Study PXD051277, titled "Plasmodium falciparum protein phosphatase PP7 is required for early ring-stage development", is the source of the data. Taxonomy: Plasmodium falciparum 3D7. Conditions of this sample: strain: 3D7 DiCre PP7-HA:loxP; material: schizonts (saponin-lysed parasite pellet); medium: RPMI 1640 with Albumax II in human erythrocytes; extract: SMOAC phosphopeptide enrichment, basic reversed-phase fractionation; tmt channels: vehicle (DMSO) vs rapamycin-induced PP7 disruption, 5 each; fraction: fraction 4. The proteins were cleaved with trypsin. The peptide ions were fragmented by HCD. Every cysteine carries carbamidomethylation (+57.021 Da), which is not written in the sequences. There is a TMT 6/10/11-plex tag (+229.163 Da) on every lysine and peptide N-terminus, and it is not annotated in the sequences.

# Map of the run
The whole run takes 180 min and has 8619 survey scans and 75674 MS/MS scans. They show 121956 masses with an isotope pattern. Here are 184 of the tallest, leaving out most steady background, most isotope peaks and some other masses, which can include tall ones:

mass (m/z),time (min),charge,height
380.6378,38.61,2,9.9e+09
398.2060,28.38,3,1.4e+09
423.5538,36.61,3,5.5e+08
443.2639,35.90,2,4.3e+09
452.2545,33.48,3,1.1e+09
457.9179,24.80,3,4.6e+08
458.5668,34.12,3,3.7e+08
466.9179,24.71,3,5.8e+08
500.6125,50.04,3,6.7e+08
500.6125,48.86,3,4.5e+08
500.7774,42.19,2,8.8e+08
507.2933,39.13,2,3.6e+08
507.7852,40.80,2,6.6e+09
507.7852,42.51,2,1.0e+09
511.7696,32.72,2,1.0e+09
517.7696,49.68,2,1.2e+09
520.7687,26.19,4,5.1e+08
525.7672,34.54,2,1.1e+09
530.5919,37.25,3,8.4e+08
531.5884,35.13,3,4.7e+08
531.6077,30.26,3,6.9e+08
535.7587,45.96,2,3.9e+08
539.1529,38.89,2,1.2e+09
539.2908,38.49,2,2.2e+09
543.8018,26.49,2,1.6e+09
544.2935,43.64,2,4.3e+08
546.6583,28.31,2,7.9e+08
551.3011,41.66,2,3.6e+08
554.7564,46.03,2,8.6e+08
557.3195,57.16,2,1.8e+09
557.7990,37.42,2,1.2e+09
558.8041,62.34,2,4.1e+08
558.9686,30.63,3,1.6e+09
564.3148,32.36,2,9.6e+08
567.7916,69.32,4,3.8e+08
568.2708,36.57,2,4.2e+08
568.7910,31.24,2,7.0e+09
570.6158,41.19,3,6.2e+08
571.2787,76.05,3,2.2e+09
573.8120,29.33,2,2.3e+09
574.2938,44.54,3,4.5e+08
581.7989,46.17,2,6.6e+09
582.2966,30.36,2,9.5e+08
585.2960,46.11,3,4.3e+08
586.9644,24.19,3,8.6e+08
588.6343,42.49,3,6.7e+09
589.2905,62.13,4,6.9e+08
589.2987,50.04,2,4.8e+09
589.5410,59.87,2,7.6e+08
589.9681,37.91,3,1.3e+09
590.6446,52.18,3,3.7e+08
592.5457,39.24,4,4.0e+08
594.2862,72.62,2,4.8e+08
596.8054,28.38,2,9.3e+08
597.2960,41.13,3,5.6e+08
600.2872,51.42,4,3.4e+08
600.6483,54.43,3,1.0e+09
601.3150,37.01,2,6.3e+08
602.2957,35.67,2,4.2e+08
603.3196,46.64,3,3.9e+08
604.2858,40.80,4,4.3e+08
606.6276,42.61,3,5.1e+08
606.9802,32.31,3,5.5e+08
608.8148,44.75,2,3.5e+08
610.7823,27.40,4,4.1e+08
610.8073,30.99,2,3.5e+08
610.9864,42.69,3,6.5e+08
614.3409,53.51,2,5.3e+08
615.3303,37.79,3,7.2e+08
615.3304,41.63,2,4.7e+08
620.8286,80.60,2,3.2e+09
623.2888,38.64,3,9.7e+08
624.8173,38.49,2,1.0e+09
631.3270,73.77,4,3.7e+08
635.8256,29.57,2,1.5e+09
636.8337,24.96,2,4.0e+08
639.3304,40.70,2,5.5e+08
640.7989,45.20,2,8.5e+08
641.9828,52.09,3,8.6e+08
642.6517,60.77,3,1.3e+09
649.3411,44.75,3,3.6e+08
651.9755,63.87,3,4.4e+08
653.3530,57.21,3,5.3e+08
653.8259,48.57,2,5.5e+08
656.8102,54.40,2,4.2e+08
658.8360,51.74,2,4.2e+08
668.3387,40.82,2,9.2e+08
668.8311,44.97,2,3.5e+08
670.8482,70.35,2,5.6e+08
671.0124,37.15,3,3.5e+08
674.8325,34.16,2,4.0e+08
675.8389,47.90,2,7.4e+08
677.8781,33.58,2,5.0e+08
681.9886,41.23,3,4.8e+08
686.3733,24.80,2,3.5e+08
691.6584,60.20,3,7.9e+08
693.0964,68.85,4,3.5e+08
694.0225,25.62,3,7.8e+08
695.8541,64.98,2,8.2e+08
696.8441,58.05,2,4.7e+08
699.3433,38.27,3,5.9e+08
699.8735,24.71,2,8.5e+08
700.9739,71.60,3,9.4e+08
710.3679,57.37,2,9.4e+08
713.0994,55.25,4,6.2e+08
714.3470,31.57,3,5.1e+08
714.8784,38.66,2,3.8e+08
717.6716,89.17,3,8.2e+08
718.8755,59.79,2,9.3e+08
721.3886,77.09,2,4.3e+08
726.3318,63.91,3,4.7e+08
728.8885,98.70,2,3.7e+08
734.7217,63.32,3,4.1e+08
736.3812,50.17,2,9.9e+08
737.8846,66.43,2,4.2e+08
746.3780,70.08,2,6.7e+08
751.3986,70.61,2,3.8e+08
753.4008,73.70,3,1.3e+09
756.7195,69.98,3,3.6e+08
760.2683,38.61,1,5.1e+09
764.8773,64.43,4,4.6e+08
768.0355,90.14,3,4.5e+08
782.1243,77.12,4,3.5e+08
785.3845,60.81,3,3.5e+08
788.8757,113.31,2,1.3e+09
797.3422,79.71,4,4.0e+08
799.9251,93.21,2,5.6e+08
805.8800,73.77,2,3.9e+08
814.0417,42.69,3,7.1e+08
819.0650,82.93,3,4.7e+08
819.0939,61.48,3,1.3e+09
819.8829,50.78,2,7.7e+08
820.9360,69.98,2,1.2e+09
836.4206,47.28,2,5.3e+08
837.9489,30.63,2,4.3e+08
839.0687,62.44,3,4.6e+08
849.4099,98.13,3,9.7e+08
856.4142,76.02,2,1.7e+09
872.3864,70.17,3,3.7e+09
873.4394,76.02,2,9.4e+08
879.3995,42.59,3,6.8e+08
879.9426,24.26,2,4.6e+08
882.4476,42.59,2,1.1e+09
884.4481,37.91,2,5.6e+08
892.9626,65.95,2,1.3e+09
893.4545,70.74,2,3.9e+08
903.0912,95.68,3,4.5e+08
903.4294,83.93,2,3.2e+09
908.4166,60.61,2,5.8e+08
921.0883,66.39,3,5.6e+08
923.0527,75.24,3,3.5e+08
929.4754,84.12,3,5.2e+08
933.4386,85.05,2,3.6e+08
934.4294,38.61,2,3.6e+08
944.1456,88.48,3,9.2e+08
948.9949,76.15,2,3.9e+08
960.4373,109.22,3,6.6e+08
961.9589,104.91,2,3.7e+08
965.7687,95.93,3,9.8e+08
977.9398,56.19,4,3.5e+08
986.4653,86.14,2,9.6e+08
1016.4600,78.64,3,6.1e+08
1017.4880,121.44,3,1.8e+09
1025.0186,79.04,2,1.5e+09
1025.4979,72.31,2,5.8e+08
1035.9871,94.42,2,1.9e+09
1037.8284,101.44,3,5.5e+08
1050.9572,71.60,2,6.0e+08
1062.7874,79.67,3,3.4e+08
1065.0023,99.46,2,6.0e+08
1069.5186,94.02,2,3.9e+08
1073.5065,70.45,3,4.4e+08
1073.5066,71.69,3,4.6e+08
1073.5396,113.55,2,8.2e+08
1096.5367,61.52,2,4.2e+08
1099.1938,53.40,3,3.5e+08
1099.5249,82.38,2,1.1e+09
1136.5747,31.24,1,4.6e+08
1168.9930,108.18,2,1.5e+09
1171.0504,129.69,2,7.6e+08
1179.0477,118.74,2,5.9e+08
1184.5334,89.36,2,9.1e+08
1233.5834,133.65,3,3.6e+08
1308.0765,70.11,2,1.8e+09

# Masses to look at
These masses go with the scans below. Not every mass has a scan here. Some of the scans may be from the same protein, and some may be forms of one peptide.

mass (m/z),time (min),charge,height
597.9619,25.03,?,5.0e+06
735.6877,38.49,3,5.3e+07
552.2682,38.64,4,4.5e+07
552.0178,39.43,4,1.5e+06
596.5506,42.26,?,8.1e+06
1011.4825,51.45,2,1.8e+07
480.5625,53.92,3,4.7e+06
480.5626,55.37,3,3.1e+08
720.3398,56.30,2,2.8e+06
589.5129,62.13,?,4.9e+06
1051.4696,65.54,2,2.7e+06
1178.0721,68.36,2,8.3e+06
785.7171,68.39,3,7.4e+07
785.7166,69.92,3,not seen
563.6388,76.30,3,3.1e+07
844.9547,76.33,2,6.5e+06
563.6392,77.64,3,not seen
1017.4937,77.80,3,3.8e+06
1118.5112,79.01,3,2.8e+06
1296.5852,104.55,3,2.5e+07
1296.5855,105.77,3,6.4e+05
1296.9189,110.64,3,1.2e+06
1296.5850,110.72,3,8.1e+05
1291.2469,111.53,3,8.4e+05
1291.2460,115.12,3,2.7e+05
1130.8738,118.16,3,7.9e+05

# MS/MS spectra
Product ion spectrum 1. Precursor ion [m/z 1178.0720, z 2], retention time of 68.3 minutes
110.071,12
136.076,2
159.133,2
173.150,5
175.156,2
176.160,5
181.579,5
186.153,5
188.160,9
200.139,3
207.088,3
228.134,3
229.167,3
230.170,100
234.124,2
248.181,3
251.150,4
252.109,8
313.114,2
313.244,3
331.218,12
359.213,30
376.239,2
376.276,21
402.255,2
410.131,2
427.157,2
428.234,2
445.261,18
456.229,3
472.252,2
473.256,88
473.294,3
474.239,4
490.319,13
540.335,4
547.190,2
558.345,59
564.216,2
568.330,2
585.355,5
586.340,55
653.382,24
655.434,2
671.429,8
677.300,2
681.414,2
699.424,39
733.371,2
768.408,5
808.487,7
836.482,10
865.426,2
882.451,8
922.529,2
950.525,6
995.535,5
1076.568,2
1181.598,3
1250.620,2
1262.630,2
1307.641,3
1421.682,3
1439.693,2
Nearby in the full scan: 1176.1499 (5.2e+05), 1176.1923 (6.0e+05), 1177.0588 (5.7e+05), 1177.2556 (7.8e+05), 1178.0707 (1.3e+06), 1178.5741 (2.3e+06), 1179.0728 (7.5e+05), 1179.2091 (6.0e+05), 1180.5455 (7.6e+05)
Plausible peptides:
1) ENILHNGS[Phospho]GEINDYNK (99%)
Annotated peaks:
376.276: y1 +K
490.319: y2 +N
653.382: y3 +Y
768.408: y4 +D
882.451: y5 +N
995.535: y6 +I
1181.598: y8 +GE
359.213: b1 +E
473.256: b2 +N
586.340: b3 +I
699.424: b4 +L
836.482: b5 +H
950.525: b6 +N
473.294: y2-NH3
865.426: y5-NH3
1250.620: y9-H3PO4
1307.641: y10-H3PO4
1421.682: y11-H3PO4
456.229: b2-NH3
568.330: b3-H2O
681.414: b4-H2O
1076.568: b8-H3PO4
1262.630: b10-H3PO4
331.218: a1
445.261: a2
558.345: a3
671.429: a4
808.487: a5
922.529: a6
200.139: int(NI-CO)
228.134: int(NI)
251.150: int(LH)
252.109: int(HN)
110.071: imm. H
136.076: imm. Y
230.170: intact tag

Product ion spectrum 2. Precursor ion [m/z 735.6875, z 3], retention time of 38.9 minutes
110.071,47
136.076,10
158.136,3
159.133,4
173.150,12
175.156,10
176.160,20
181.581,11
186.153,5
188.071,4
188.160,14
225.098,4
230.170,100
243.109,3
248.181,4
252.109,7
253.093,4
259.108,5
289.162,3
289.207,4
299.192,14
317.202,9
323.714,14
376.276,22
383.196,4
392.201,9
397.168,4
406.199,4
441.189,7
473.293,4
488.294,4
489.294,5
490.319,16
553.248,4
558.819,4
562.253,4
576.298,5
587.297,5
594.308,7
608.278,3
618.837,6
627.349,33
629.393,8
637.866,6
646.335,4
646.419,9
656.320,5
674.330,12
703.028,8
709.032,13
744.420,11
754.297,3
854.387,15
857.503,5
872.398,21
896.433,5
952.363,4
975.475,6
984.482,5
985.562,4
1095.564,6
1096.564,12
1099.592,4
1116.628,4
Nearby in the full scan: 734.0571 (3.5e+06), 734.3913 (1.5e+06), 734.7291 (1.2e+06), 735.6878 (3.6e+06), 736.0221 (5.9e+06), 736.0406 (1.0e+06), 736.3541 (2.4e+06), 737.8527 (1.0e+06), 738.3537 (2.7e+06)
Plausible peptides:
1) S[Phospho]YNYDHNQIDRNK (99%)
Annotated peaks:
376.276: y1 +K
490.319: y2 +N
646.419: y3 +R
323.714: y3 2+
1116.628: y7
558.819: y7 2+
627.349: y8 2+ +H
397.168: b1 +S[Phospho]
952.363: b5
473.293: y2-NH3
629.393: y3-NH3
744.420: y4-NH3
857.503: y5-NH3
985.562: y6-NH3
618.837: y8-NH3 2+
896.433: y12-NH3 2+
576.298: b3-H3PO4
854.387: b5-H3PO4
553.248: b7-H3PO4 2+
703.028: p-H3PO4 3+
110.071: imm. H
136.076: imm. Y
230.170: intact tag

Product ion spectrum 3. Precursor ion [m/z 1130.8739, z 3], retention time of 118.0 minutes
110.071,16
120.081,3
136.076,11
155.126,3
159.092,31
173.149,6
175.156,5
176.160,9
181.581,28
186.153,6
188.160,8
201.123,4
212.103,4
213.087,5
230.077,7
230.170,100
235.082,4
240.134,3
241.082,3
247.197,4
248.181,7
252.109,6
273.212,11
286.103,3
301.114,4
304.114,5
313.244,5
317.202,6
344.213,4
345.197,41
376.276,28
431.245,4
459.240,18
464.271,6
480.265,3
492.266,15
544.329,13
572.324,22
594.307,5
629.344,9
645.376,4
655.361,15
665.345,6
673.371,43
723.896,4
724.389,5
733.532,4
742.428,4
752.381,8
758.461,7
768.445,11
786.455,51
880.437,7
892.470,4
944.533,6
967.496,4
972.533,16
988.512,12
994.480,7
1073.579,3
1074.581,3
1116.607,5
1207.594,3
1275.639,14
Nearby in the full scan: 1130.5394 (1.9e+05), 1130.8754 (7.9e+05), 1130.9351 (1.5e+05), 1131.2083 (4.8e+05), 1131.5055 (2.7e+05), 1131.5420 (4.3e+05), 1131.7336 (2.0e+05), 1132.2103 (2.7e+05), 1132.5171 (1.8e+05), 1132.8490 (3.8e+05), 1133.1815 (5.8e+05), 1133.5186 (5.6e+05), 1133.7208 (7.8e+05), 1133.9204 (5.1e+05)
Plausible peptides: unidentified

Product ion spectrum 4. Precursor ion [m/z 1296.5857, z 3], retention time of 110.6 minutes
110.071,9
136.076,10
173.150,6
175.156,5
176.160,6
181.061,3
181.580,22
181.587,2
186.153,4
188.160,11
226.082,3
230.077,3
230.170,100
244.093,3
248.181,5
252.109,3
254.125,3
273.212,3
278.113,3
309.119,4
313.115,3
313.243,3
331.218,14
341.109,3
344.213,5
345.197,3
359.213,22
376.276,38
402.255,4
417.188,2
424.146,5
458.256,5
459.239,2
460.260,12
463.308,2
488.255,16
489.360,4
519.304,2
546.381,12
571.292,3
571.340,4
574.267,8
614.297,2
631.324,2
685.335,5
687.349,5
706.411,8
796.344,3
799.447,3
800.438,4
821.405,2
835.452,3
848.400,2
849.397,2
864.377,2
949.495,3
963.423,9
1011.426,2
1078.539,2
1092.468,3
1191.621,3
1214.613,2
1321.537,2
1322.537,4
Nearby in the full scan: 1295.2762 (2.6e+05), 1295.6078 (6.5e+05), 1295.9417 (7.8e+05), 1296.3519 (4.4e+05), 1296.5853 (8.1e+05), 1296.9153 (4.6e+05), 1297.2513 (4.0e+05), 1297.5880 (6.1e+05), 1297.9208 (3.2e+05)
Plausible peptides:
1) EEM[Oxidation]NY[Phospho]DENDNRYILLESQDIENECGLK (55%)
2) EEM[Oxidation]NYDENDNRY[Phospho]ILLESQDIENECGLK (15%)
3) EEM[Oxidation]NYDENDNRYILLES[Phospho]QDIENECGLK (15%)
The fragments leave the site open.
Annotated peaks, assuming the first:
376.276: y1 +K
489.360: y2 +L
546.381: y3 +G
706.411: y4 +C
835.452: y5 +E
949.495: y6 +N
1078.539: y7 +E
1191.621: y8 +I
359.213: b1 +E
488.255: b2 +E
345.197: y4-NH3 2+
571.292: b3-CH4SO
685.335: b4-CH4SO
331.218: a1
460.260: a2
136.076: imm. Y
230.170: intact tag

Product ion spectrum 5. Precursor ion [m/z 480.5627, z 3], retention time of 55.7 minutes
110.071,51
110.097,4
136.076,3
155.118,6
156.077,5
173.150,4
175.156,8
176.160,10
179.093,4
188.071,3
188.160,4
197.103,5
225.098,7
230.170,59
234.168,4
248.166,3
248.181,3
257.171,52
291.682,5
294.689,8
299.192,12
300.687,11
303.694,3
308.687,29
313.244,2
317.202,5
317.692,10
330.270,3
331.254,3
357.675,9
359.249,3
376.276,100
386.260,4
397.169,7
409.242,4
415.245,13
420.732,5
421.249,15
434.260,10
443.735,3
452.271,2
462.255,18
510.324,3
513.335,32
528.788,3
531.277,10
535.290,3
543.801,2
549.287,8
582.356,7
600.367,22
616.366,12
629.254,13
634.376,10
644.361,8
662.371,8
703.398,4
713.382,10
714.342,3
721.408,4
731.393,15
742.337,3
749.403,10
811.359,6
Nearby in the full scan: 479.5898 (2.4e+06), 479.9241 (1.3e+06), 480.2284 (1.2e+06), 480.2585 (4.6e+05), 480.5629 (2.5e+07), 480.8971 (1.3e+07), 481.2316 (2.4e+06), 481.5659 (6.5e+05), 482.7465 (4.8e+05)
Plausible peptides:
1) S[Phospho]YS[Phospho]LSHK (65%)
2) S[Phospho]YSLS[Phospho]HK (30%)
The fragments leave the site open.
Annotated peaks, assuming the first:
376.276: y1 +K
513.335: y2 +H
257.171: y2 2+
600.367: y3 +S
300.687: y3 2+
397.169: b1 +S[Phospho]
359.249: y1-NH3
582.356: y3-H2O
291.682: y3-H2O 2+
462.255: b2-H3PO4
629.254: b3-H3PO4
742.337: b4-H3PO4
197.103: int(SH-CO)
225.098: int(SH)
110.071: imm. H
136.076: imm. Y
230.170: intact tag

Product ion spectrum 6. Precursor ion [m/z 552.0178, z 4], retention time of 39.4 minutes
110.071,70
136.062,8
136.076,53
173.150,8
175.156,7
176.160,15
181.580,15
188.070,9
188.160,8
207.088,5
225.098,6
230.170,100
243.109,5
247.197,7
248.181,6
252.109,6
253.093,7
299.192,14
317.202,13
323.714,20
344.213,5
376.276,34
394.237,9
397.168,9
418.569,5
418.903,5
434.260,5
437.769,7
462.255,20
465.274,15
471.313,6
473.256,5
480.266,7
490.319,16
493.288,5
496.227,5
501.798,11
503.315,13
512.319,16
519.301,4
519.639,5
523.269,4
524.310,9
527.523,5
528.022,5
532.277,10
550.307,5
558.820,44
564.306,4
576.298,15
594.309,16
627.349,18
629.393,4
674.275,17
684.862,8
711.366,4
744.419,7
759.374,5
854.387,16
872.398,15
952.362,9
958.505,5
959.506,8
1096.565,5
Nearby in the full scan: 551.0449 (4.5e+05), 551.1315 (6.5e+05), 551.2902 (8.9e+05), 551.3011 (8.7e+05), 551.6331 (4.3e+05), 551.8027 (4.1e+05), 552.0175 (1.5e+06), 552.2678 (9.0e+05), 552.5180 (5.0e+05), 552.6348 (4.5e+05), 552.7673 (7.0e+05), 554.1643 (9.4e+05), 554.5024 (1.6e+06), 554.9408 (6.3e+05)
The same neutral mass as scan 2, at another charge. Shared peaks include scan 2's b1, b5, y1, y2, y3 2+, y7 2+ and y8 2+.
Plausible peptides:
1) S[Phospho]YNYDHNQIDRNK (99%)
Annotated peaks:
376.276: y1 +K
490.319: y2 +N
323.714: y3 2+ +R
437.769: y5 2+ +ID
501.798: y6 2+ +Q
558.820: y7 2+ +N
627.349: y8 2+ +H
418.569: y8 3+
684.862: y9 2+ +D
397.168: b1 +S[Phospho]
674.275: b3 +YN
952.362: b5 +YD
629.393: y3-NH3
744.419: y4-NH3
493.288: y6-NH3 2+
550.307: y7-NH3 2+
462.255: b2-H3PO4
576.298: b3-H3PO4
854.387: b5-H3PO4
496.227: b6-H3PO4 2+
527.523: p-H3PO4 4+
225.098: int(DH-CO)
243.109: int(NQ)
252.109: int(HN)
253.093: int(DH)
110.071: imm. H
136.076: imm. Y
230.170: intact tag
418.903: y8 3+ isotope

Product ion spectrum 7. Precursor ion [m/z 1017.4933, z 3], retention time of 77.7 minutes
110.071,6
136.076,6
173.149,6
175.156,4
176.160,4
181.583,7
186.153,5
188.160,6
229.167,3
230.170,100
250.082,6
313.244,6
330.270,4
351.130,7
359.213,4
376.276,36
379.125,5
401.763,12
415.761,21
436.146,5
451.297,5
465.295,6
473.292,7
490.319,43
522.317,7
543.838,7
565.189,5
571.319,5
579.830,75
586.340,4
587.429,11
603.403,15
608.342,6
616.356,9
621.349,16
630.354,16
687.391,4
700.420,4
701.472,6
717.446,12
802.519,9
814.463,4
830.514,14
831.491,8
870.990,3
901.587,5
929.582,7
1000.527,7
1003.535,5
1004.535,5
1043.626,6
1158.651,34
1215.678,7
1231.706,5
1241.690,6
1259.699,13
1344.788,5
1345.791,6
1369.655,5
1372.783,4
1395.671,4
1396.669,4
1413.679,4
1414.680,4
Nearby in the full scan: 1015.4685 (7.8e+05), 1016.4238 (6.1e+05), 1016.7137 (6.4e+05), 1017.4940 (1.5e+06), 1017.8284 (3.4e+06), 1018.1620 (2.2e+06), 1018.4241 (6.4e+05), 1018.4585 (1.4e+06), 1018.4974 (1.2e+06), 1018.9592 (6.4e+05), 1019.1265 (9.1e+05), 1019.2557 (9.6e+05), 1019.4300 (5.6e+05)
Plausible peptides:
1) KNEVNDTIPS[Phospho]TS[Phospho]EGENNINK (40%)
2) KNEVNDTIPS[Phospho]T[Phospho]SEGENNINK (35%)
3) KNEVNDTIPST[Phospho]S[Phospho]EGENNINK (25%)
The fragments leave the site open.
Annotated peaks, assuming the first:
376.276: y1 +K
490.319: y2 +N
603.403: y3 +I
717.446: y4 +N
831.491: y5 +N
587.429: b1 +K
701.472: b2 +N
830.514: b3 +E
415.761: b3 2+
929.582: b4 +V
465.295: b4 2+
1043.626: b5 +N
522.317: b5 2+
1158.651: b6 +D
579.830: b6 2+
1259.699: b7 +T
630.354: b7 2+
1372.783: b8 +I
473.292: y2-NH3
700.420: y4-NH3
814.463: y5-NH3
1000.527: y7-NH3
571.319: b6-NH3 2+
1241.690: b7-H2O
621.349: b7-H2O 2+
802.519: a3
901.587: a4
1231.706: a7
1344.788: a8
230.170: intact tag
1345.791: a8 isotope

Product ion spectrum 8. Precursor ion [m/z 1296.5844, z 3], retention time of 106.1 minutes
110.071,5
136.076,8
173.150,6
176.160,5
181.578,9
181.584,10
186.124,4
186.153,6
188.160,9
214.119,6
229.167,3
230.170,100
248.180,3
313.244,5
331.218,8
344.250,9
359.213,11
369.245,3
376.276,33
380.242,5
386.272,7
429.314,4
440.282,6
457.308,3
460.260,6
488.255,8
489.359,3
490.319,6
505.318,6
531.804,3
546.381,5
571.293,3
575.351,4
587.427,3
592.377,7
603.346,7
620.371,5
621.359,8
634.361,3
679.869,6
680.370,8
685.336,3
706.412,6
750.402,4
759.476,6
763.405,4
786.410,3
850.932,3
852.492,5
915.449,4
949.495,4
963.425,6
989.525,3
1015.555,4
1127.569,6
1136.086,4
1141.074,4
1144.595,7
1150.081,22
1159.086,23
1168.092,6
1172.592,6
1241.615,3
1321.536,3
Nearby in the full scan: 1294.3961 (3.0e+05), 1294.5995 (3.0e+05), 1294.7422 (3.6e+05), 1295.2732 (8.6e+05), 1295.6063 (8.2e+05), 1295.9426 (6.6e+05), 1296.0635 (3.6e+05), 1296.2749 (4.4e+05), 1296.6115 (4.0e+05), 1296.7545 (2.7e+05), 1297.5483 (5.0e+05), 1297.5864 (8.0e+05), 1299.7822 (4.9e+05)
Plausible peptides:
1) EEM[Oxidation]NY[Phospho]DENDNRYILLESQDIENECGLK (55%)
2) EEM[Oxidation]NYDENDNRYILLES[Phospho]QDIENECGLK (15%)
3) EEM[Oxidation]NYDENDNRY[Phospho]ILLESQDIENECGLK (15%)
The fragments leave the site open.
Annotated peaks, assuming the first:
376.276: y1 +K
489.359: y2 +L
546.381: y3 +G
706.412: y4 +C
949.495: y6 +NE
359.213: b1 +E
488.255: b2 +E
571.293: b3-CH4SO
685.336: b4-CH4SO
331.218: a1
460.260: a2
136.076: imm. Y
230.170: intact tag

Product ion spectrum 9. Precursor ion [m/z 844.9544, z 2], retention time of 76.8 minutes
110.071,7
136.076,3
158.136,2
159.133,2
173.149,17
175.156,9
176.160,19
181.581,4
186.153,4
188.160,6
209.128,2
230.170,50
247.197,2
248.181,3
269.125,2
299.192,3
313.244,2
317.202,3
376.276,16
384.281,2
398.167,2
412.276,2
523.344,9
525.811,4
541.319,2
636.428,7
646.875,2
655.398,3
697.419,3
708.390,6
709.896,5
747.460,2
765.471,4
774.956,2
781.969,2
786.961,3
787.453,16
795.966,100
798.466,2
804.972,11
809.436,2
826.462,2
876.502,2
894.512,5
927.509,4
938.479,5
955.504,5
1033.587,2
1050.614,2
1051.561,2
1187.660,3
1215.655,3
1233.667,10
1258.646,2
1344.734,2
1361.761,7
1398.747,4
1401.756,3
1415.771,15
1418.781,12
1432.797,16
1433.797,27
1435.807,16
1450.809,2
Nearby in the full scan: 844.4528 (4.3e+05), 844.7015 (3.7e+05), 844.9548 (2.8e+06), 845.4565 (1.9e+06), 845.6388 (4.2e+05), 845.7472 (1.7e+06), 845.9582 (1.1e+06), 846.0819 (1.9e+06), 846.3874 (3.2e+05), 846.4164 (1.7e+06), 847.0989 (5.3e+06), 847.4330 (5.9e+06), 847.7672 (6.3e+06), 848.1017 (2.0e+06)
Plausible peptides:
1) S[Phospho]LEREEIFK (99%)
Annotated peaks:
376.276: y1 +K
523.344: y2 +F
636.428: y3 +I
765.471: y4 +E
894.512: y5 +E
1050.614: y6 +R
525.811: y6 2+
646.875: y8 2+ +LE
747.460: y4-H2O
876.502: y5-H2O
1033.587: y6-NH3
412.276: b2-H3PO4
541.319: b3-H3PO4
697.419: b4-H3PO4
826.462: b5-H3PO4
955.504: b6-H3PO4
1215.655: b8-H3PO4
795.966: p-H3PO4 2+
230.170: intact tag

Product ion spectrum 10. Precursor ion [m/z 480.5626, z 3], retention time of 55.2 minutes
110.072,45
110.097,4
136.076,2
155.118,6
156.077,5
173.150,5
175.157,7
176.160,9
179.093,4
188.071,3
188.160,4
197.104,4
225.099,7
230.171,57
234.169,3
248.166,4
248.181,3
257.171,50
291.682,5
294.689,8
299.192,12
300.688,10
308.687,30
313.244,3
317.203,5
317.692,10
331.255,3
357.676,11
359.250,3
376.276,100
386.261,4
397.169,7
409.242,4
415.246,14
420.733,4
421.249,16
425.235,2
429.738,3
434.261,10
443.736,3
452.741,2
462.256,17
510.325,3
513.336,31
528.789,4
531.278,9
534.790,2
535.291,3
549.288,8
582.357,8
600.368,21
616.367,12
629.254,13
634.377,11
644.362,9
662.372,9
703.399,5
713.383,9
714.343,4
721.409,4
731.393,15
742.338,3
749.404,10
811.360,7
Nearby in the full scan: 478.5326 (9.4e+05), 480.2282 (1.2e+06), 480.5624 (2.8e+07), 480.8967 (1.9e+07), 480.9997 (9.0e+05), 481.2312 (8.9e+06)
Plausible peptides:
1) S[Phospho]YS[Phospho]LSHK (60%)
2) S[Phospho]YSLS[Phospho]HK (35%)
The fragments leave the site open.
Annotated peaks, assuming the first:
376.276: y1 +K
513.336: y2 +H
257.171: y2 2+
600.368: y3 +S
300.688: y3 2+
397.169: b1 +S[Phospho]
359.250: y1-NH3
582.357: y3-H2O
291.682: y3-H2O 2+
462.256: b2-H3PO4
629.254: b3-H3PO4
742.338: b4-H3PO4
197.104: int(SH-CO)
225.099: int(SH)
110.072: imm. H
136.076: imm. Y
230.171: intact tag

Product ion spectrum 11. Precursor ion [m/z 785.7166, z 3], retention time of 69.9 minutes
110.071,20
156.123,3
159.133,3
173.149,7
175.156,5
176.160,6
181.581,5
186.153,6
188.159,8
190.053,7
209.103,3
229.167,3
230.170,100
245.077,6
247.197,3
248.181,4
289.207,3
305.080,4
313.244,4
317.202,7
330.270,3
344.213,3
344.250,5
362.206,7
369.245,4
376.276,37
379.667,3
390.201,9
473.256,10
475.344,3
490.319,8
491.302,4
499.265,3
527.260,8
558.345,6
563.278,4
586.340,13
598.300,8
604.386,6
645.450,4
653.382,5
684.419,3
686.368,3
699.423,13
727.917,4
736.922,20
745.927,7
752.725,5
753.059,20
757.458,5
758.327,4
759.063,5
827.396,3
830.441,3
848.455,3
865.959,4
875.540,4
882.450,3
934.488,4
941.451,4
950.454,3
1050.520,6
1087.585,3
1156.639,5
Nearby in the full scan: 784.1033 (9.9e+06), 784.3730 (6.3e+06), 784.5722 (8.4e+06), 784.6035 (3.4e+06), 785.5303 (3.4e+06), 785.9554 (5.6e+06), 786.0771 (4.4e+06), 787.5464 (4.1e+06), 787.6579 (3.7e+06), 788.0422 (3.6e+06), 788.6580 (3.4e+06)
Same neutral mass as scan 1, at another charge, but 2 min later. Shared peaks include that scan's b2, b3, b4, y1, y2, y3 and y5.
Plausible peptides:
1) ENILHNGS[Phospho]GEINDYNK (90%)
Annotated peaks:
376.276: y1 +K
490.319: y2 +N
653.382: y3 +Y
882.450: y5 +ND
473.256: b2 +EN
586.340: b3 +I
699.423: b4 +L
941.451: b15-H3PO4 2+
558.345: a3
753.059: p-H3PO4 3+
110.071: imm. H
230.170: intact tag

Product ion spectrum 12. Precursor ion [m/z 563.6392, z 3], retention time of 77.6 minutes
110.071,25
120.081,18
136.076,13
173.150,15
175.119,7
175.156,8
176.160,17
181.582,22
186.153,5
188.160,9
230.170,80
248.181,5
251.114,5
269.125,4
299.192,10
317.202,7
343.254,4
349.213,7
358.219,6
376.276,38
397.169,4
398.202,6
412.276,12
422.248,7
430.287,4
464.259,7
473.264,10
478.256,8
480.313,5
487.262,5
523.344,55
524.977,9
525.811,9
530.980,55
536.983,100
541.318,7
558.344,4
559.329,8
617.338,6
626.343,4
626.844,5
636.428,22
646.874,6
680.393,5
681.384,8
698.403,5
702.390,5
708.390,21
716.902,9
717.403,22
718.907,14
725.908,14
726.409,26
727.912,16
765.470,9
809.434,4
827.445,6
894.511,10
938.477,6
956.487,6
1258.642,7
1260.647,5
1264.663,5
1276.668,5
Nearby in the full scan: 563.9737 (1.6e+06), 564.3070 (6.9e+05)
Same neutral mass as scan 9, at another charge. The peaks in common include that scan's y1, y2, y3, y4, y5, y6 2+ and y8 2+.
Plausible peptides:
1) S[Phospho]LEREEIFK (99%)
Annotated peaks:
376.276: y1 +K
523.344: y2 +F
636.428: y3 +I
765.470: y4 +E
894.511: y5 +E
525.811: y6 2+ +R
646.874: y8 2+ +LE
397.169: b1 +S[Phospho]
398.202: b4 2+ +LER
412.276: b2-H3PO4
541.318: b3-H3PO4
349.213: b4-H3PO4 2+
478.256: b6-H3PO4 2+
530.980: p-H3PO4 3+
120.081: imm. F
230.170: intact tag

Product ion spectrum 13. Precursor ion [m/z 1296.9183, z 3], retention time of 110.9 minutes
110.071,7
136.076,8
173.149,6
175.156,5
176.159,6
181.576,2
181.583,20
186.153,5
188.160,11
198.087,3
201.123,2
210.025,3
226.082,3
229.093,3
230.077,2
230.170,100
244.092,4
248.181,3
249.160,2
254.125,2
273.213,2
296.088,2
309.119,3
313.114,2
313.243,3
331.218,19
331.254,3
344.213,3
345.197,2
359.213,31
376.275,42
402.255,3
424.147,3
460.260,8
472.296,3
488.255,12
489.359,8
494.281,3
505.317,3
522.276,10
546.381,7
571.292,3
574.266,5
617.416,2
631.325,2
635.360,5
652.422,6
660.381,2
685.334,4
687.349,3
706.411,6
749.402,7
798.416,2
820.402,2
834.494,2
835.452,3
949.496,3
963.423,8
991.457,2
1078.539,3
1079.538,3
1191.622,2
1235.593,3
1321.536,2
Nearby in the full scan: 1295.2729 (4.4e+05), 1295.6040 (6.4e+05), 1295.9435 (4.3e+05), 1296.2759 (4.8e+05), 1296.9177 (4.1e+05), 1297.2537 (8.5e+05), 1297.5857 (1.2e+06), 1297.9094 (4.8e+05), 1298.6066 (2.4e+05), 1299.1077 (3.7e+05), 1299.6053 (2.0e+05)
Plausible peptides:
1) EEM[Oxidation]NY[Phospho]DENDNRYILLESQDIENECGLK as its M+1 isotope (55%)
2) EEM[Oxidation]NYDENDNRY[Phospho]ILLESQDIENECGLK as its M+1 isotope (15%)
3) EEM[Oxidation]NYDENDNRYILLES[Phospho]QDIENECGLK as its M+1 isotope (15%)
4) other (15%)
The fragments leave the site open.
Annotated peaks, assuming the first:
376.275: y1 +K
489.359: y2 +L
546.381: y3 +G
706.411: y4 +C
835.452: y5 +E
949.496: y6 +N
1078.539: y7 +E
1191.622: y8 +I
359.213: b1 +E
488.255: b2 +E
345.197: y4-NH3 2+
571.292: b3-CH4SO
685.334: b4-CH4SO
331.218: a1
460.260: a2
136.076: imm. Y
230.170: intact tag
1079.538: y7 isotope

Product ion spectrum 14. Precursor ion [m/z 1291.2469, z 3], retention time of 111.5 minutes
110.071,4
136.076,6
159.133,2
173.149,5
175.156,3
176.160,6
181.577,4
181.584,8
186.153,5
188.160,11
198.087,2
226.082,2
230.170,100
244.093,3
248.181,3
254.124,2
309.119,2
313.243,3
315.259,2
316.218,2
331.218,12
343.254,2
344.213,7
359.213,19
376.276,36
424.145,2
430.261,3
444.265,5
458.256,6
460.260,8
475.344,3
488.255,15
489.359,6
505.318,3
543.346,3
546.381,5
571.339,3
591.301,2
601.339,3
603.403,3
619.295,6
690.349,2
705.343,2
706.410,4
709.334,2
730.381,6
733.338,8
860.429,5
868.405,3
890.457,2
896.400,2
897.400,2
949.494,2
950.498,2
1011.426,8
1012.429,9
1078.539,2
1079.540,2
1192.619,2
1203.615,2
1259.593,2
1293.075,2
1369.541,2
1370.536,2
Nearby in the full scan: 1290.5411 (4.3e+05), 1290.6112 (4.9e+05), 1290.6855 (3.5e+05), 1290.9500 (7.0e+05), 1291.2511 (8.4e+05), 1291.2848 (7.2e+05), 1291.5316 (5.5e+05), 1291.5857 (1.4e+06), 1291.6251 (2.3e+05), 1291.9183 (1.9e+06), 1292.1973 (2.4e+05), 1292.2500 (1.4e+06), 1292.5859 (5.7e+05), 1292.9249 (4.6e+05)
Plausible peptides:
1) EEMNYDENDNRYILLES[Phospho]QDIENECGLK (55%)
2) EEMNYDENDNRY[Phospho]ILLESQDIENECGLK (45%)
The fragments leave the site open.
Annotated peaks, assuming the first:
376.276: y1 +K
489.359: y2 +L
546.381: y3 +G
706.410: y4 +C
949.494: y6 +NE
1078.539: y7 +E
359.213: b1 +E
488.255: b2 +E
619.295: b3 +M
733.338: b4 +N
896.400: b5 +Y
1011.426: b6 +D
1369.541: b9 +END
331.218: a1
460.260: a2
591.301: a3
705.343: a4
868.405: a5
136.076: imm. Y
230.170: intact tag
897.400: b5 isotope
950.498: y6 isotope
1012.429: b6 isotope
1079.540: y7 isotope
1370.536: b9 isotope

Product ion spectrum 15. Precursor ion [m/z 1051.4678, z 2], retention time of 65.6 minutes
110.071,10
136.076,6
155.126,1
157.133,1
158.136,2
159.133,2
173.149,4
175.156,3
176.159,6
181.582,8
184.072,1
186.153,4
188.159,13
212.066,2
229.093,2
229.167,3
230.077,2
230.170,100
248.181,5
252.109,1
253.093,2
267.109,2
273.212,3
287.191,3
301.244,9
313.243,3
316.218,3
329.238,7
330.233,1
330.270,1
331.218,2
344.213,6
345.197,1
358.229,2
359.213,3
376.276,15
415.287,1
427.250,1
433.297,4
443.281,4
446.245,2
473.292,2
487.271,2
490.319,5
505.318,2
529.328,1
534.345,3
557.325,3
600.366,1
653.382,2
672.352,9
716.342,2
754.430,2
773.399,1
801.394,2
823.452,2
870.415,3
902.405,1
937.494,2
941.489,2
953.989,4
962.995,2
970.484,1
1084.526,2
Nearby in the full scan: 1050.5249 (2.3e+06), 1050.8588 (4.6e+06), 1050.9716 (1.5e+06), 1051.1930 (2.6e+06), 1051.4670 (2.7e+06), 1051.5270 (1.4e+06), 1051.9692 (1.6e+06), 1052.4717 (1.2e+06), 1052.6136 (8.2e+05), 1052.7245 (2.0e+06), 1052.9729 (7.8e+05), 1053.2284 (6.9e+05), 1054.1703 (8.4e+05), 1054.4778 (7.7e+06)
Plausible peptides:
1) VNNDES[Phospho]VNS[Phospho]TYNK (95%)
Annotated peaks:
376.276: y1 +K
490.319: y2 +N
653.382: y3 +Y
754.430: y4 +T
329.238: b1 +V
443.281: b2 +N
557.325: b3 +N
672.352: b4 +D
801.394: b5 +E
473.292: y2-NH3
823.452: y5-H3PO4
937.494: y6-H3PO4
870.415: b6-H3PO4
301.244: a1
415.287: a2
529.328: a3
773.399: a5
136.076: imm. Y
230.170: intact tag

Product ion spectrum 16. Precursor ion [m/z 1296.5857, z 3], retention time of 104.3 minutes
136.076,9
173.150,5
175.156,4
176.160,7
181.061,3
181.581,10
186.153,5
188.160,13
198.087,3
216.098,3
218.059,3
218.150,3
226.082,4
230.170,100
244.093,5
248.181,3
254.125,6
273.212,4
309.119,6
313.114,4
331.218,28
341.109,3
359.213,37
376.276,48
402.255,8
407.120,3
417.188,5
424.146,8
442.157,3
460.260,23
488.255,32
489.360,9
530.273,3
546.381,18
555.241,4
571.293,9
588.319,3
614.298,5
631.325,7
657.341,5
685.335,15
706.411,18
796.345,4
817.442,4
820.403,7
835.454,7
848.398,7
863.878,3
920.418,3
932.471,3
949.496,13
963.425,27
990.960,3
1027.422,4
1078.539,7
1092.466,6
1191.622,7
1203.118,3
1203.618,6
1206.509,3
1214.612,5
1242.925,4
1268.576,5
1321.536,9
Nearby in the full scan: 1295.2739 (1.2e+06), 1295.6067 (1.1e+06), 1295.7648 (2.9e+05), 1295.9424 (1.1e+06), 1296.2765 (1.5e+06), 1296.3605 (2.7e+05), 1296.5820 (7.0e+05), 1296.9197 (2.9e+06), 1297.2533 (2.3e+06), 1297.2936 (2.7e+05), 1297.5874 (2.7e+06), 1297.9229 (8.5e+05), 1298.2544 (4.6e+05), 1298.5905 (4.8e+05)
Plausible peptides:
1) EEM[Oxidation]NYDENDNRYILLES[Phospho]QDIENECGLK (80%)
2) EEM[Oxidation]NYDENDNRY[Phospho]ILLESQDIENECGLK (5%)
The fragments leave the site open.
Annotated peaks, assuming the first:
376.276: y1 +K
489.360: y2 +L
546.381: y3 +G
706.411: y4 +C
835.454: y5 +E
949.496: y6 +N
1078.539: y7 +E
1191.622: y8 +I
359.213: b1 +E
488.255: b2 +E
1027.422: b6
817.442: y5-H2O
932.471: y6-NH3
1203.118: y18-H3PO4 2+
571.293: b3-CH4SO
685.335: b4-CH4SO
848.398: b5-CH4SO
963.425: b6-CH4SO
1092.466: b7-CH4SO
1206.509: b8-CH4SO
1321.536: b9-CH4SO
331.218: a1
460.260: a2
216.098: int(EN-CO)
218.059: int(CG)
226.082: int(EN-H2O)
244.093: int(EN)
136.076: imm. Y
230.170: intact tag
1203.618: y18-H3PO4 2+ isotope

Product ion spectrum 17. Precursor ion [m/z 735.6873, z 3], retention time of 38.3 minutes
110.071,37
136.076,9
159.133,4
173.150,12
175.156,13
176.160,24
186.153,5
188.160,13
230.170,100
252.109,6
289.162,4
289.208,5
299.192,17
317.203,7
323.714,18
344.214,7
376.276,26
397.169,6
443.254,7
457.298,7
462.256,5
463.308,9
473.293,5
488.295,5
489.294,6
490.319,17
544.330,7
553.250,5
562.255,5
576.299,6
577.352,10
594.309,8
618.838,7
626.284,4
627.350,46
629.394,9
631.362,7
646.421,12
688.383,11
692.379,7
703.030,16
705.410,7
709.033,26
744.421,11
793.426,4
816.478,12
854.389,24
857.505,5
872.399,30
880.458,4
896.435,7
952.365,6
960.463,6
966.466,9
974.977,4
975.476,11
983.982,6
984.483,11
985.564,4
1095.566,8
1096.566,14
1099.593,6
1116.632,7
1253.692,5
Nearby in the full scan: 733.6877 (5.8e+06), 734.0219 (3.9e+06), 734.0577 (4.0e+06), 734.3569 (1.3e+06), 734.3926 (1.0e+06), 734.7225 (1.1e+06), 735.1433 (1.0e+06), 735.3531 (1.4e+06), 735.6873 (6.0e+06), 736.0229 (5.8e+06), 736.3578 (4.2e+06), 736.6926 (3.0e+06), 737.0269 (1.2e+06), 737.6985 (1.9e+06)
Same precursor as scan 2. The peaks in common include scan 2's b1, b5, y1, y2, y3, y3 2+, y7 and y8 2+.
Plausible peptides:
1) S[Phospho]YNYDHNQIDRNK (99%)
Annotated peaks:
376.276: y1 +K
490.319: y2 +N
646.421: y3 +R
323.714: y3 2+
1116.632: y7
1253.692: y8 +H
627.350: y8 2+
397.169: b1 +S[Phospho]
952.365: b5
473.293: y2-NH3
629.394: y3-NH3
744.421: y4-NH3
857.505: y5-NH3
985.564: y6-NH3
618.838: y8-NH3 2+
896.435: y12-NH3 2+
462.256: b2-H3PO4
576.299: b3-H3PO4
854.389: b5-H3PO4
553.250: b7-H3PO4 2+
703.030: p-H3PO4 3+
110.071: imm. H
136.076: imm. Y
230.170: intact tag

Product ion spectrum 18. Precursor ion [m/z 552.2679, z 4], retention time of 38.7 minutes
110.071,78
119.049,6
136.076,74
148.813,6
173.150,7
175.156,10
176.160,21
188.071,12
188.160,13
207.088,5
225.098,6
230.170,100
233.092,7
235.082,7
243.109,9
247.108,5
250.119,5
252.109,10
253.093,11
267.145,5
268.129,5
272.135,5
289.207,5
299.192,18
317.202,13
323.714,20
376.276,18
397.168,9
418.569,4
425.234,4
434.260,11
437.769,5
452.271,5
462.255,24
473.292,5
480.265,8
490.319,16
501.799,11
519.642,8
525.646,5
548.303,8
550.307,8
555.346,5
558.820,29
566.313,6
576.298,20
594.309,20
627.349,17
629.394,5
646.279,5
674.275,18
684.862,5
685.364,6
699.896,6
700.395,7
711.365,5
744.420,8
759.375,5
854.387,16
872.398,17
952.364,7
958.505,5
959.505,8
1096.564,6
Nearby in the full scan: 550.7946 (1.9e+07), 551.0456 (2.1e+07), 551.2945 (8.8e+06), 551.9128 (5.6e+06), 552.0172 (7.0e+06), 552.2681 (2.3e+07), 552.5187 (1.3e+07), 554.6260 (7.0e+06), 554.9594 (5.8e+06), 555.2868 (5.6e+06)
Plausible peptides:
1) S[Phospho]YNYDHNQIDRNK as its M+1 isotope (98%)
Annotated peaks:
376.276: y1 +K
490.319: y2 +N
323.714: y3 2+ +R
437.769: y5 2+ +ID
501.799: y6 2+ +Q
558.820: y7 2+ +N
627.349: y8 2+ +H
418.569: y8 3+
684.862: y9 2+ +D
397.168: b1 +S[Phospho]
674.275: b3 +YN
952.364: b5 +YD
473.292: y2-NH3
629.394: y3-NH3
744.420: y4-NH3
550.307: y7-NH3 2+
462.255: b2-H3PO4
576.298: b3-H3PO4
854.387: b5-H3PO4
646.279: a3
225.098: int(DH-CO)
243.109: int(NQ)
252.109: int(HN)
253.093: int(DH)
272.135: int(DR)
110.071: imm. H
136.076: imm. Y
230.170: intact tag
685.364: y9 2+ isotope

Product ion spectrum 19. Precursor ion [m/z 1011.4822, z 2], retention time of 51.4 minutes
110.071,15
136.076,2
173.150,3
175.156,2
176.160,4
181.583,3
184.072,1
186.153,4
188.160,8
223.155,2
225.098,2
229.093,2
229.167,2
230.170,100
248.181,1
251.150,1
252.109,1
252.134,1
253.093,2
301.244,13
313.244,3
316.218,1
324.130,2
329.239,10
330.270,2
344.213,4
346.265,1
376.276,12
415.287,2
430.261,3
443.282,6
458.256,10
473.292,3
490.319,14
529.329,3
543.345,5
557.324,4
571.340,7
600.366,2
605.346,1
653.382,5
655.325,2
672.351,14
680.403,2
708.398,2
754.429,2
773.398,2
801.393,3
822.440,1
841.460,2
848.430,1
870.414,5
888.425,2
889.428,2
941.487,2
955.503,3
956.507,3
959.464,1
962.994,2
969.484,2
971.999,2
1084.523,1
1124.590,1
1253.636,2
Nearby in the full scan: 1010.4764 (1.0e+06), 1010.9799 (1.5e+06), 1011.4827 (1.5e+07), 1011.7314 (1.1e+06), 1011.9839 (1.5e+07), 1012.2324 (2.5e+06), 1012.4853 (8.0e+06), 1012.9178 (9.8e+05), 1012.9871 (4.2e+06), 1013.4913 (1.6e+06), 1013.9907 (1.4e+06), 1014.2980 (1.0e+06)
Relative to scan 15, the neutral mass is about 79.97 Da lighter. Recurring here: that scan's b2, b3, b4, b5, y1, y2, y3 and y4.
Plausible peptides:
1) VNNDES[Phospho]VNSTYNK (99%)
Annotated peaks:
376.276: y1 +K
490.319: y2 +N
653.382: y3 +Y
754.429: y4 +T
841.460: y5 +S
955.503: y6 +N
329.239: b1 +V
443.282: b2 +N
557.324: b3 +N
672.351: b4 +D
801.393: b5 +E
473.292: y2-NH3
655.325: b4-NH3
870.414: b6-H3PO4
969.484: b7-H3PO4
301.244: a1
415.287: a2
529.329: a3
773.398: a5
136.076: imm. Y
230.170: intact tag
956.507: y6 isotope

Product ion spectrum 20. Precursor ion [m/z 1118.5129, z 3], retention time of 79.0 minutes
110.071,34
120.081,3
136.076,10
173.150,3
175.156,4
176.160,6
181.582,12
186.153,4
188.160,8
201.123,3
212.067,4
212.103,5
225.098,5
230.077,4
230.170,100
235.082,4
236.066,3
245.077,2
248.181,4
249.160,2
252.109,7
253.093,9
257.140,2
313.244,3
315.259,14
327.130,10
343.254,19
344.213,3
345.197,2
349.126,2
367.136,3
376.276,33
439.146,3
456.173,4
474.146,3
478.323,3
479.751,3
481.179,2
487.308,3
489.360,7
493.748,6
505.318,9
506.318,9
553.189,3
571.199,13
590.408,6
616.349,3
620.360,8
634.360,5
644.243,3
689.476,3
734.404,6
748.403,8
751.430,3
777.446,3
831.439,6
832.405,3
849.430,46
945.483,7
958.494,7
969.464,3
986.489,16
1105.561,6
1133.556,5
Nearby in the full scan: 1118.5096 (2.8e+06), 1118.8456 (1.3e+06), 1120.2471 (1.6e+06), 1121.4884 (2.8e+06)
Plausible peptides:
1) IYNNDHFPNDEDIQIDHNT[Phospho]NEEK as its M+1 isotope (98%)
Annotated peaks:
376.276: y1 +K
505.318: y2 +E
634.360: y3 +E
748.403: y4 +N
343.254: b1 +I
506.318: b2 +Y
620.360: b3 +N
734.404: b4 +N
849.430: b5 +D
986.489: b6 +H
493.748: b6 2+
1133.556: b7 +F
487.308: y2-H2O
616.349: y3-H2O
831.439: y5-H3PO4
945.483: y6-H3PO4
832.405: b5-NH3
969.464: b6-NH3
315.259: a1
478.323: a2
958.494: a6
1105.561: a7
212.103: int(PN)
225.098: int(DH-CO)
230.077: int(ND)
245.077: int(DE)
252.109: int(HN)
253.093: int(DH)
327.130: int(PND)
367.136: int(NDH)
456.173: int(PNDE)
474.146: int(NDED)
481.179: int(NNDH)
571.199: int(PNDED)
110.071: imm. H
120.081: imm. F
136.076: imm. Y
230.170: intact tag

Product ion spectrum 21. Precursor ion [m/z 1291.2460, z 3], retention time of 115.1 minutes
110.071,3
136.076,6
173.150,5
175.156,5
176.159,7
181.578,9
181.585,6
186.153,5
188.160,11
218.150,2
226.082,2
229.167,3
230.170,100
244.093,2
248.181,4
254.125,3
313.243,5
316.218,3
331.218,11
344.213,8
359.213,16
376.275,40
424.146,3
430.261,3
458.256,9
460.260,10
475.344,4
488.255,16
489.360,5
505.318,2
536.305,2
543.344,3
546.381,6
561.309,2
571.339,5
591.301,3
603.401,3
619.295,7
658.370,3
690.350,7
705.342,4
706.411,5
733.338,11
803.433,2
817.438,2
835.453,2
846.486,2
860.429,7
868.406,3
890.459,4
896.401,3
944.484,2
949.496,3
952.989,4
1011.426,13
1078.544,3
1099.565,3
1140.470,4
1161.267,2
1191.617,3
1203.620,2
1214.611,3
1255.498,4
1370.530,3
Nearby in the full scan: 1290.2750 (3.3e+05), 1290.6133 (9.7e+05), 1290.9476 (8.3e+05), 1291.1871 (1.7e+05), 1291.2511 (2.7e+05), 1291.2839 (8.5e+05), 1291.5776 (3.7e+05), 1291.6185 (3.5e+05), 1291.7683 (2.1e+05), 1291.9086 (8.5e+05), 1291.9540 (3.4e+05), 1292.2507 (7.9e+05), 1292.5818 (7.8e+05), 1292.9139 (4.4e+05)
Plausible peptides:
1) EEMNYDENDNRYILLES[Phospho]QDIENECGLK (50%)
2) EEMNYDENDNRY[Phospho]ILLESQDIENECGLK (35%)
The fragments leave the site open.
Annotated peaks, assuming the first:
376.275: y1 +K
489.360: y2 +L
546.381: y3 +G
706.411: y4 +C
835.453: y5 +E
949.496: y6 +N
1078.544: y7 +E
1191.617: y8 +I
359.213: b1 +E
488.255: b2 +E
619.295: b3 +M
733.338: b4 +N
896.401: b5 +Y
1011.426: b6 +D
1140.470: b7 +E
817.438: y5-H2O
331.218: a1
460.260: a2
591.301: a3
705.342: a4
868.406: a5
136.076: imm. Y
230.170: intact tag

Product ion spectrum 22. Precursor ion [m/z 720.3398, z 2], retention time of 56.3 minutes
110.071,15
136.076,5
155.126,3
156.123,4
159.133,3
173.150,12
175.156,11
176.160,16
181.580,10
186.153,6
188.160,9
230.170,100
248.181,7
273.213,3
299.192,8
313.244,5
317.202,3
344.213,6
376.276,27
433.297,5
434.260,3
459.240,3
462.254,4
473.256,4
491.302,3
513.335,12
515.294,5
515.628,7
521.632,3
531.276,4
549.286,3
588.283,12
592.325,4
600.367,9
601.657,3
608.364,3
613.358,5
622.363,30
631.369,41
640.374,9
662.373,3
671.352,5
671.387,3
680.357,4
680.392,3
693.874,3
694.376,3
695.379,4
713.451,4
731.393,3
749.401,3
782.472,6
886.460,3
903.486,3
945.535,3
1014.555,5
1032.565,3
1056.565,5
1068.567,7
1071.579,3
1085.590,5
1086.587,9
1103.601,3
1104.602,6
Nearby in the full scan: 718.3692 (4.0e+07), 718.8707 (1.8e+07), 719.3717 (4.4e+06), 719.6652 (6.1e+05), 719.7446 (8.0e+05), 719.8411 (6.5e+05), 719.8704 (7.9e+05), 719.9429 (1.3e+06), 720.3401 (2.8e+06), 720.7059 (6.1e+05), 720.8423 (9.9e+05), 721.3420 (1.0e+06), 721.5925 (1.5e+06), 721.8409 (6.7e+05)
Plausible peptides:
1) S[Phospho]YS[Phospho]LSHK (80%)
2) S[Phospho]YSLS[Phospho]HK (15%)
The fragments leave the site open.
Annotated peaks, assuming the first:
376.276: y1 +K
513.335: y2 +H
600.367: y3 +S
713.451: y4 +L
782.472: y5-H3PO4
945.535: y6-H3PO4
462.254: b2-H3PO4
671.352: p-H3PO4 2+
110.071: imm. H
136.076: imm. Y
230.170: intact tag

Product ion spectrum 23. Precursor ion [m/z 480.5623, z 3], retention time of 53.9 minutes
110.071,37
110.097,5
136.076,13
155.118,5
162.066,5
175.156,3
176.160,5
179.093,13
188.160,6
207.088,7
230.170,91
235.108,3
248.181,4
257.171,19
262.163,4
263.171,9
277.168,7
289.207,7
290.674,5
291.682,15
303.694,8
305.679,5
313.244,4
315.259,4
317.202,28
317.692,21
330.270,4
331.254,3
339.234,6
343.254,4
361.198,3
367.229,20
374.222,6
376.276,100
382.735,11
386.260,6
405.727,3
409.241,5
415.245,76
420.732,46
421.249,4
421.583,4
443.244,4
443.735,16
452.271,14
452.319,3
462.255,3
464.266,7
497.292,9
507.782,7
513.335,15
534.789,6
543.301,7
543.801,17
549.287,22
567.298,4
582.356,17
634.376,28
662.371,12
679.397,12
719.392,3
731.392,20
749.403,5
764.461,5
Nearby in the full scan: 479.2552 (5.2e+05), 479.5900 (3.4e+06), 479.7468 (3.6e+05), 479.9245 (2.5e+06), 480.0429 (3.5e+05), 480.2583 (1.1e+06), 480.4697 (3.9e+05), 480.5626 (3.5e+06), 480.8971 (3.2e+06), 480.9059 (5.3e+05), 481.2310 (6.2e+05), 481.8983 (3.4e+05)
Plausible peptides:
1) SYS[Phospho]LS[Phospho]HK (85%)
2) other (15%)
Annotated peaks:
376.276: y1 +K
513.335: y2 +H
257.171: y2 2+
317.202: b1 +S
582.356: y3-H3PO4
291.682: y3-H3PO4 2+
462.255: b2-H2O
549.287: b3-H3PO4
662.371: b4-H3PO4
289.207: a1
452.271: a2
110.071: imm. H
136.076: imm. Y
230.170: intact tag

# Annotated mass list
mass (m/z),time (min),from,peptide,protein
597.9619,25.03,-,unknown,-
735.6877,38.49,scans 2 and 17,S[Phospho]YNYDHNQIDRNK,Uncharacterized protein (C0H5A5)
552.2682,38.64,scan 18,S[Phospho]YNYDHNQIDRNK as its M+1 isotope,Uncharacterized protein (C0H5A5)
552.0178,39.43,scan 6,S[Phospho]YNYDHNQIDRNK,Uncharacterized protein (C0H5A5)
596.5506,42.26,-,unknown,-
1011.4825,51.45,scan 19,VNNDES[Phospho]VNSTYNK,Uncharacterized protein (C0H5A5)
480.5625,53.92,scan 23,SYS[Phospho]LS[Phospho]HK,Uncharacterized protein (C0H5A5)
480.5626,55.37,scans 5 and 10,S[Phospho]YS[Phospho]LSHK (site uncertain),Uncharacterized protein (C0H5A5)
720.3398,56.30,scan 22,S[Phospho]YS[Phospho]LSHK (site uncertain),Uncharacterized protein (C0H5A5)
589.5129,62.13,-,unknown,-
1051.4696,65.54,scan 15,VNNDES[Phospho]VNS[Phospho]TYNK,Uncharacterized protein (C0H5A5)
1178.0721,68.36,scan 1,ENILHNGS[Phospho]GEINDYNK,"Nucleic acid binding protein, putative (Q8IIT2)"
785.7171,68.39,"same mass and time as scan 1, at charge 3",ENILHNGS[Phospho]GEINDYNK,"Nucleic acid binding protein, putative (Q8IIT2)"
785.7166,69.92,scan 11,ENILHNGS[Phospho]GEINDYNK,"Nucleic acid binding protein, putative (Q8IIT2)"
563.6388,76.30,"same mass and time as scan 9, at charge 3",S[Phospho]LEREEIFK,"Nucleic acid binding protein, putative (Q8IIT2)"
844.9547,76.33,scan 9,S[Phospho]LEREEIFK,"Nucleic acid binding protein, putative (Q8IIT2)"
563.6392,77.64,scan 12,S[Phospho]LEREEIFK,"Nucleic acid binding protein, putative (Q8IIT2)"
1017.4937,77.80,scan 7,KNEVNDTIPS[Phospho]TS[Phospho]EGENNINK (site uncertain),"Nucleic acid binding protein, putative (Q8IIT2)"
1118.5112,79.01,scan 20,IYNNDHFPNDEDIQIDHNT[Phospho]NEEK as its M+1 isotope,Uncharacterized protein (C0H5A5)
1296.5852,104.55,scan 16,EEM[Oxidation]NYDENDNRYILLES[Phospho]QDIENECGLK (site uncertain),Uncharacterized protein (C0H5A5)
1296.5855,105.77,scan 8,EEM[Oxidation]NY[Phospho]DENDNRYILLESQDIENECGLK (site uncertain),Uncharacterized protein (C0H5A5)
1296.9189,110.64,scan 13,EEM[Oxidation]NY[Phospho]DENDNRYILLESQDIENECGLK as its M+1 isotope (site uncertain),Uncharacterized protein (C0H5A5)
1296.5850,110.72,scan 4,EEM[Oxidation]NY[Phospho]DENDNRYILLESQDIENECGLK (site uncertain),Uncharacterized protein (C0H5A5)
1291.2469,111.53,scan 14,EEMNYDENDNRYILLES[Phospho]QDIENECGLK (site uncertain),Uncharacterized protein (C0H5A5)
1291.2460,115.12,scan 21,EEMNYDENDNRYILLES[Phospho]QDIENECGLK (site uncertain),Uncharacterized protein (C0H5A5)
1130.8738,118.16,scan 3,unknown,-

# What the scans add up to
- Scans 1, 7, 9, 11 and 12: 3 peptides of Nucleic acid binding protein, putative (PF3D7_1107100, Q8IIT2). These scans cover residues 9-17, 93-108 and 161-180 of its 588 residues.
- Scans 2, 4, 5, 6, 8, 10, 13, 14, 15, 16, 17, 18, 19, 20, 21, 22 and 23: 5 peptides of Uncharacterized protein (PF3D7_1308000, C0H5A5). These scans cover residues 47-73, 84-90, 165-190 and 206-228 of its 830 residues.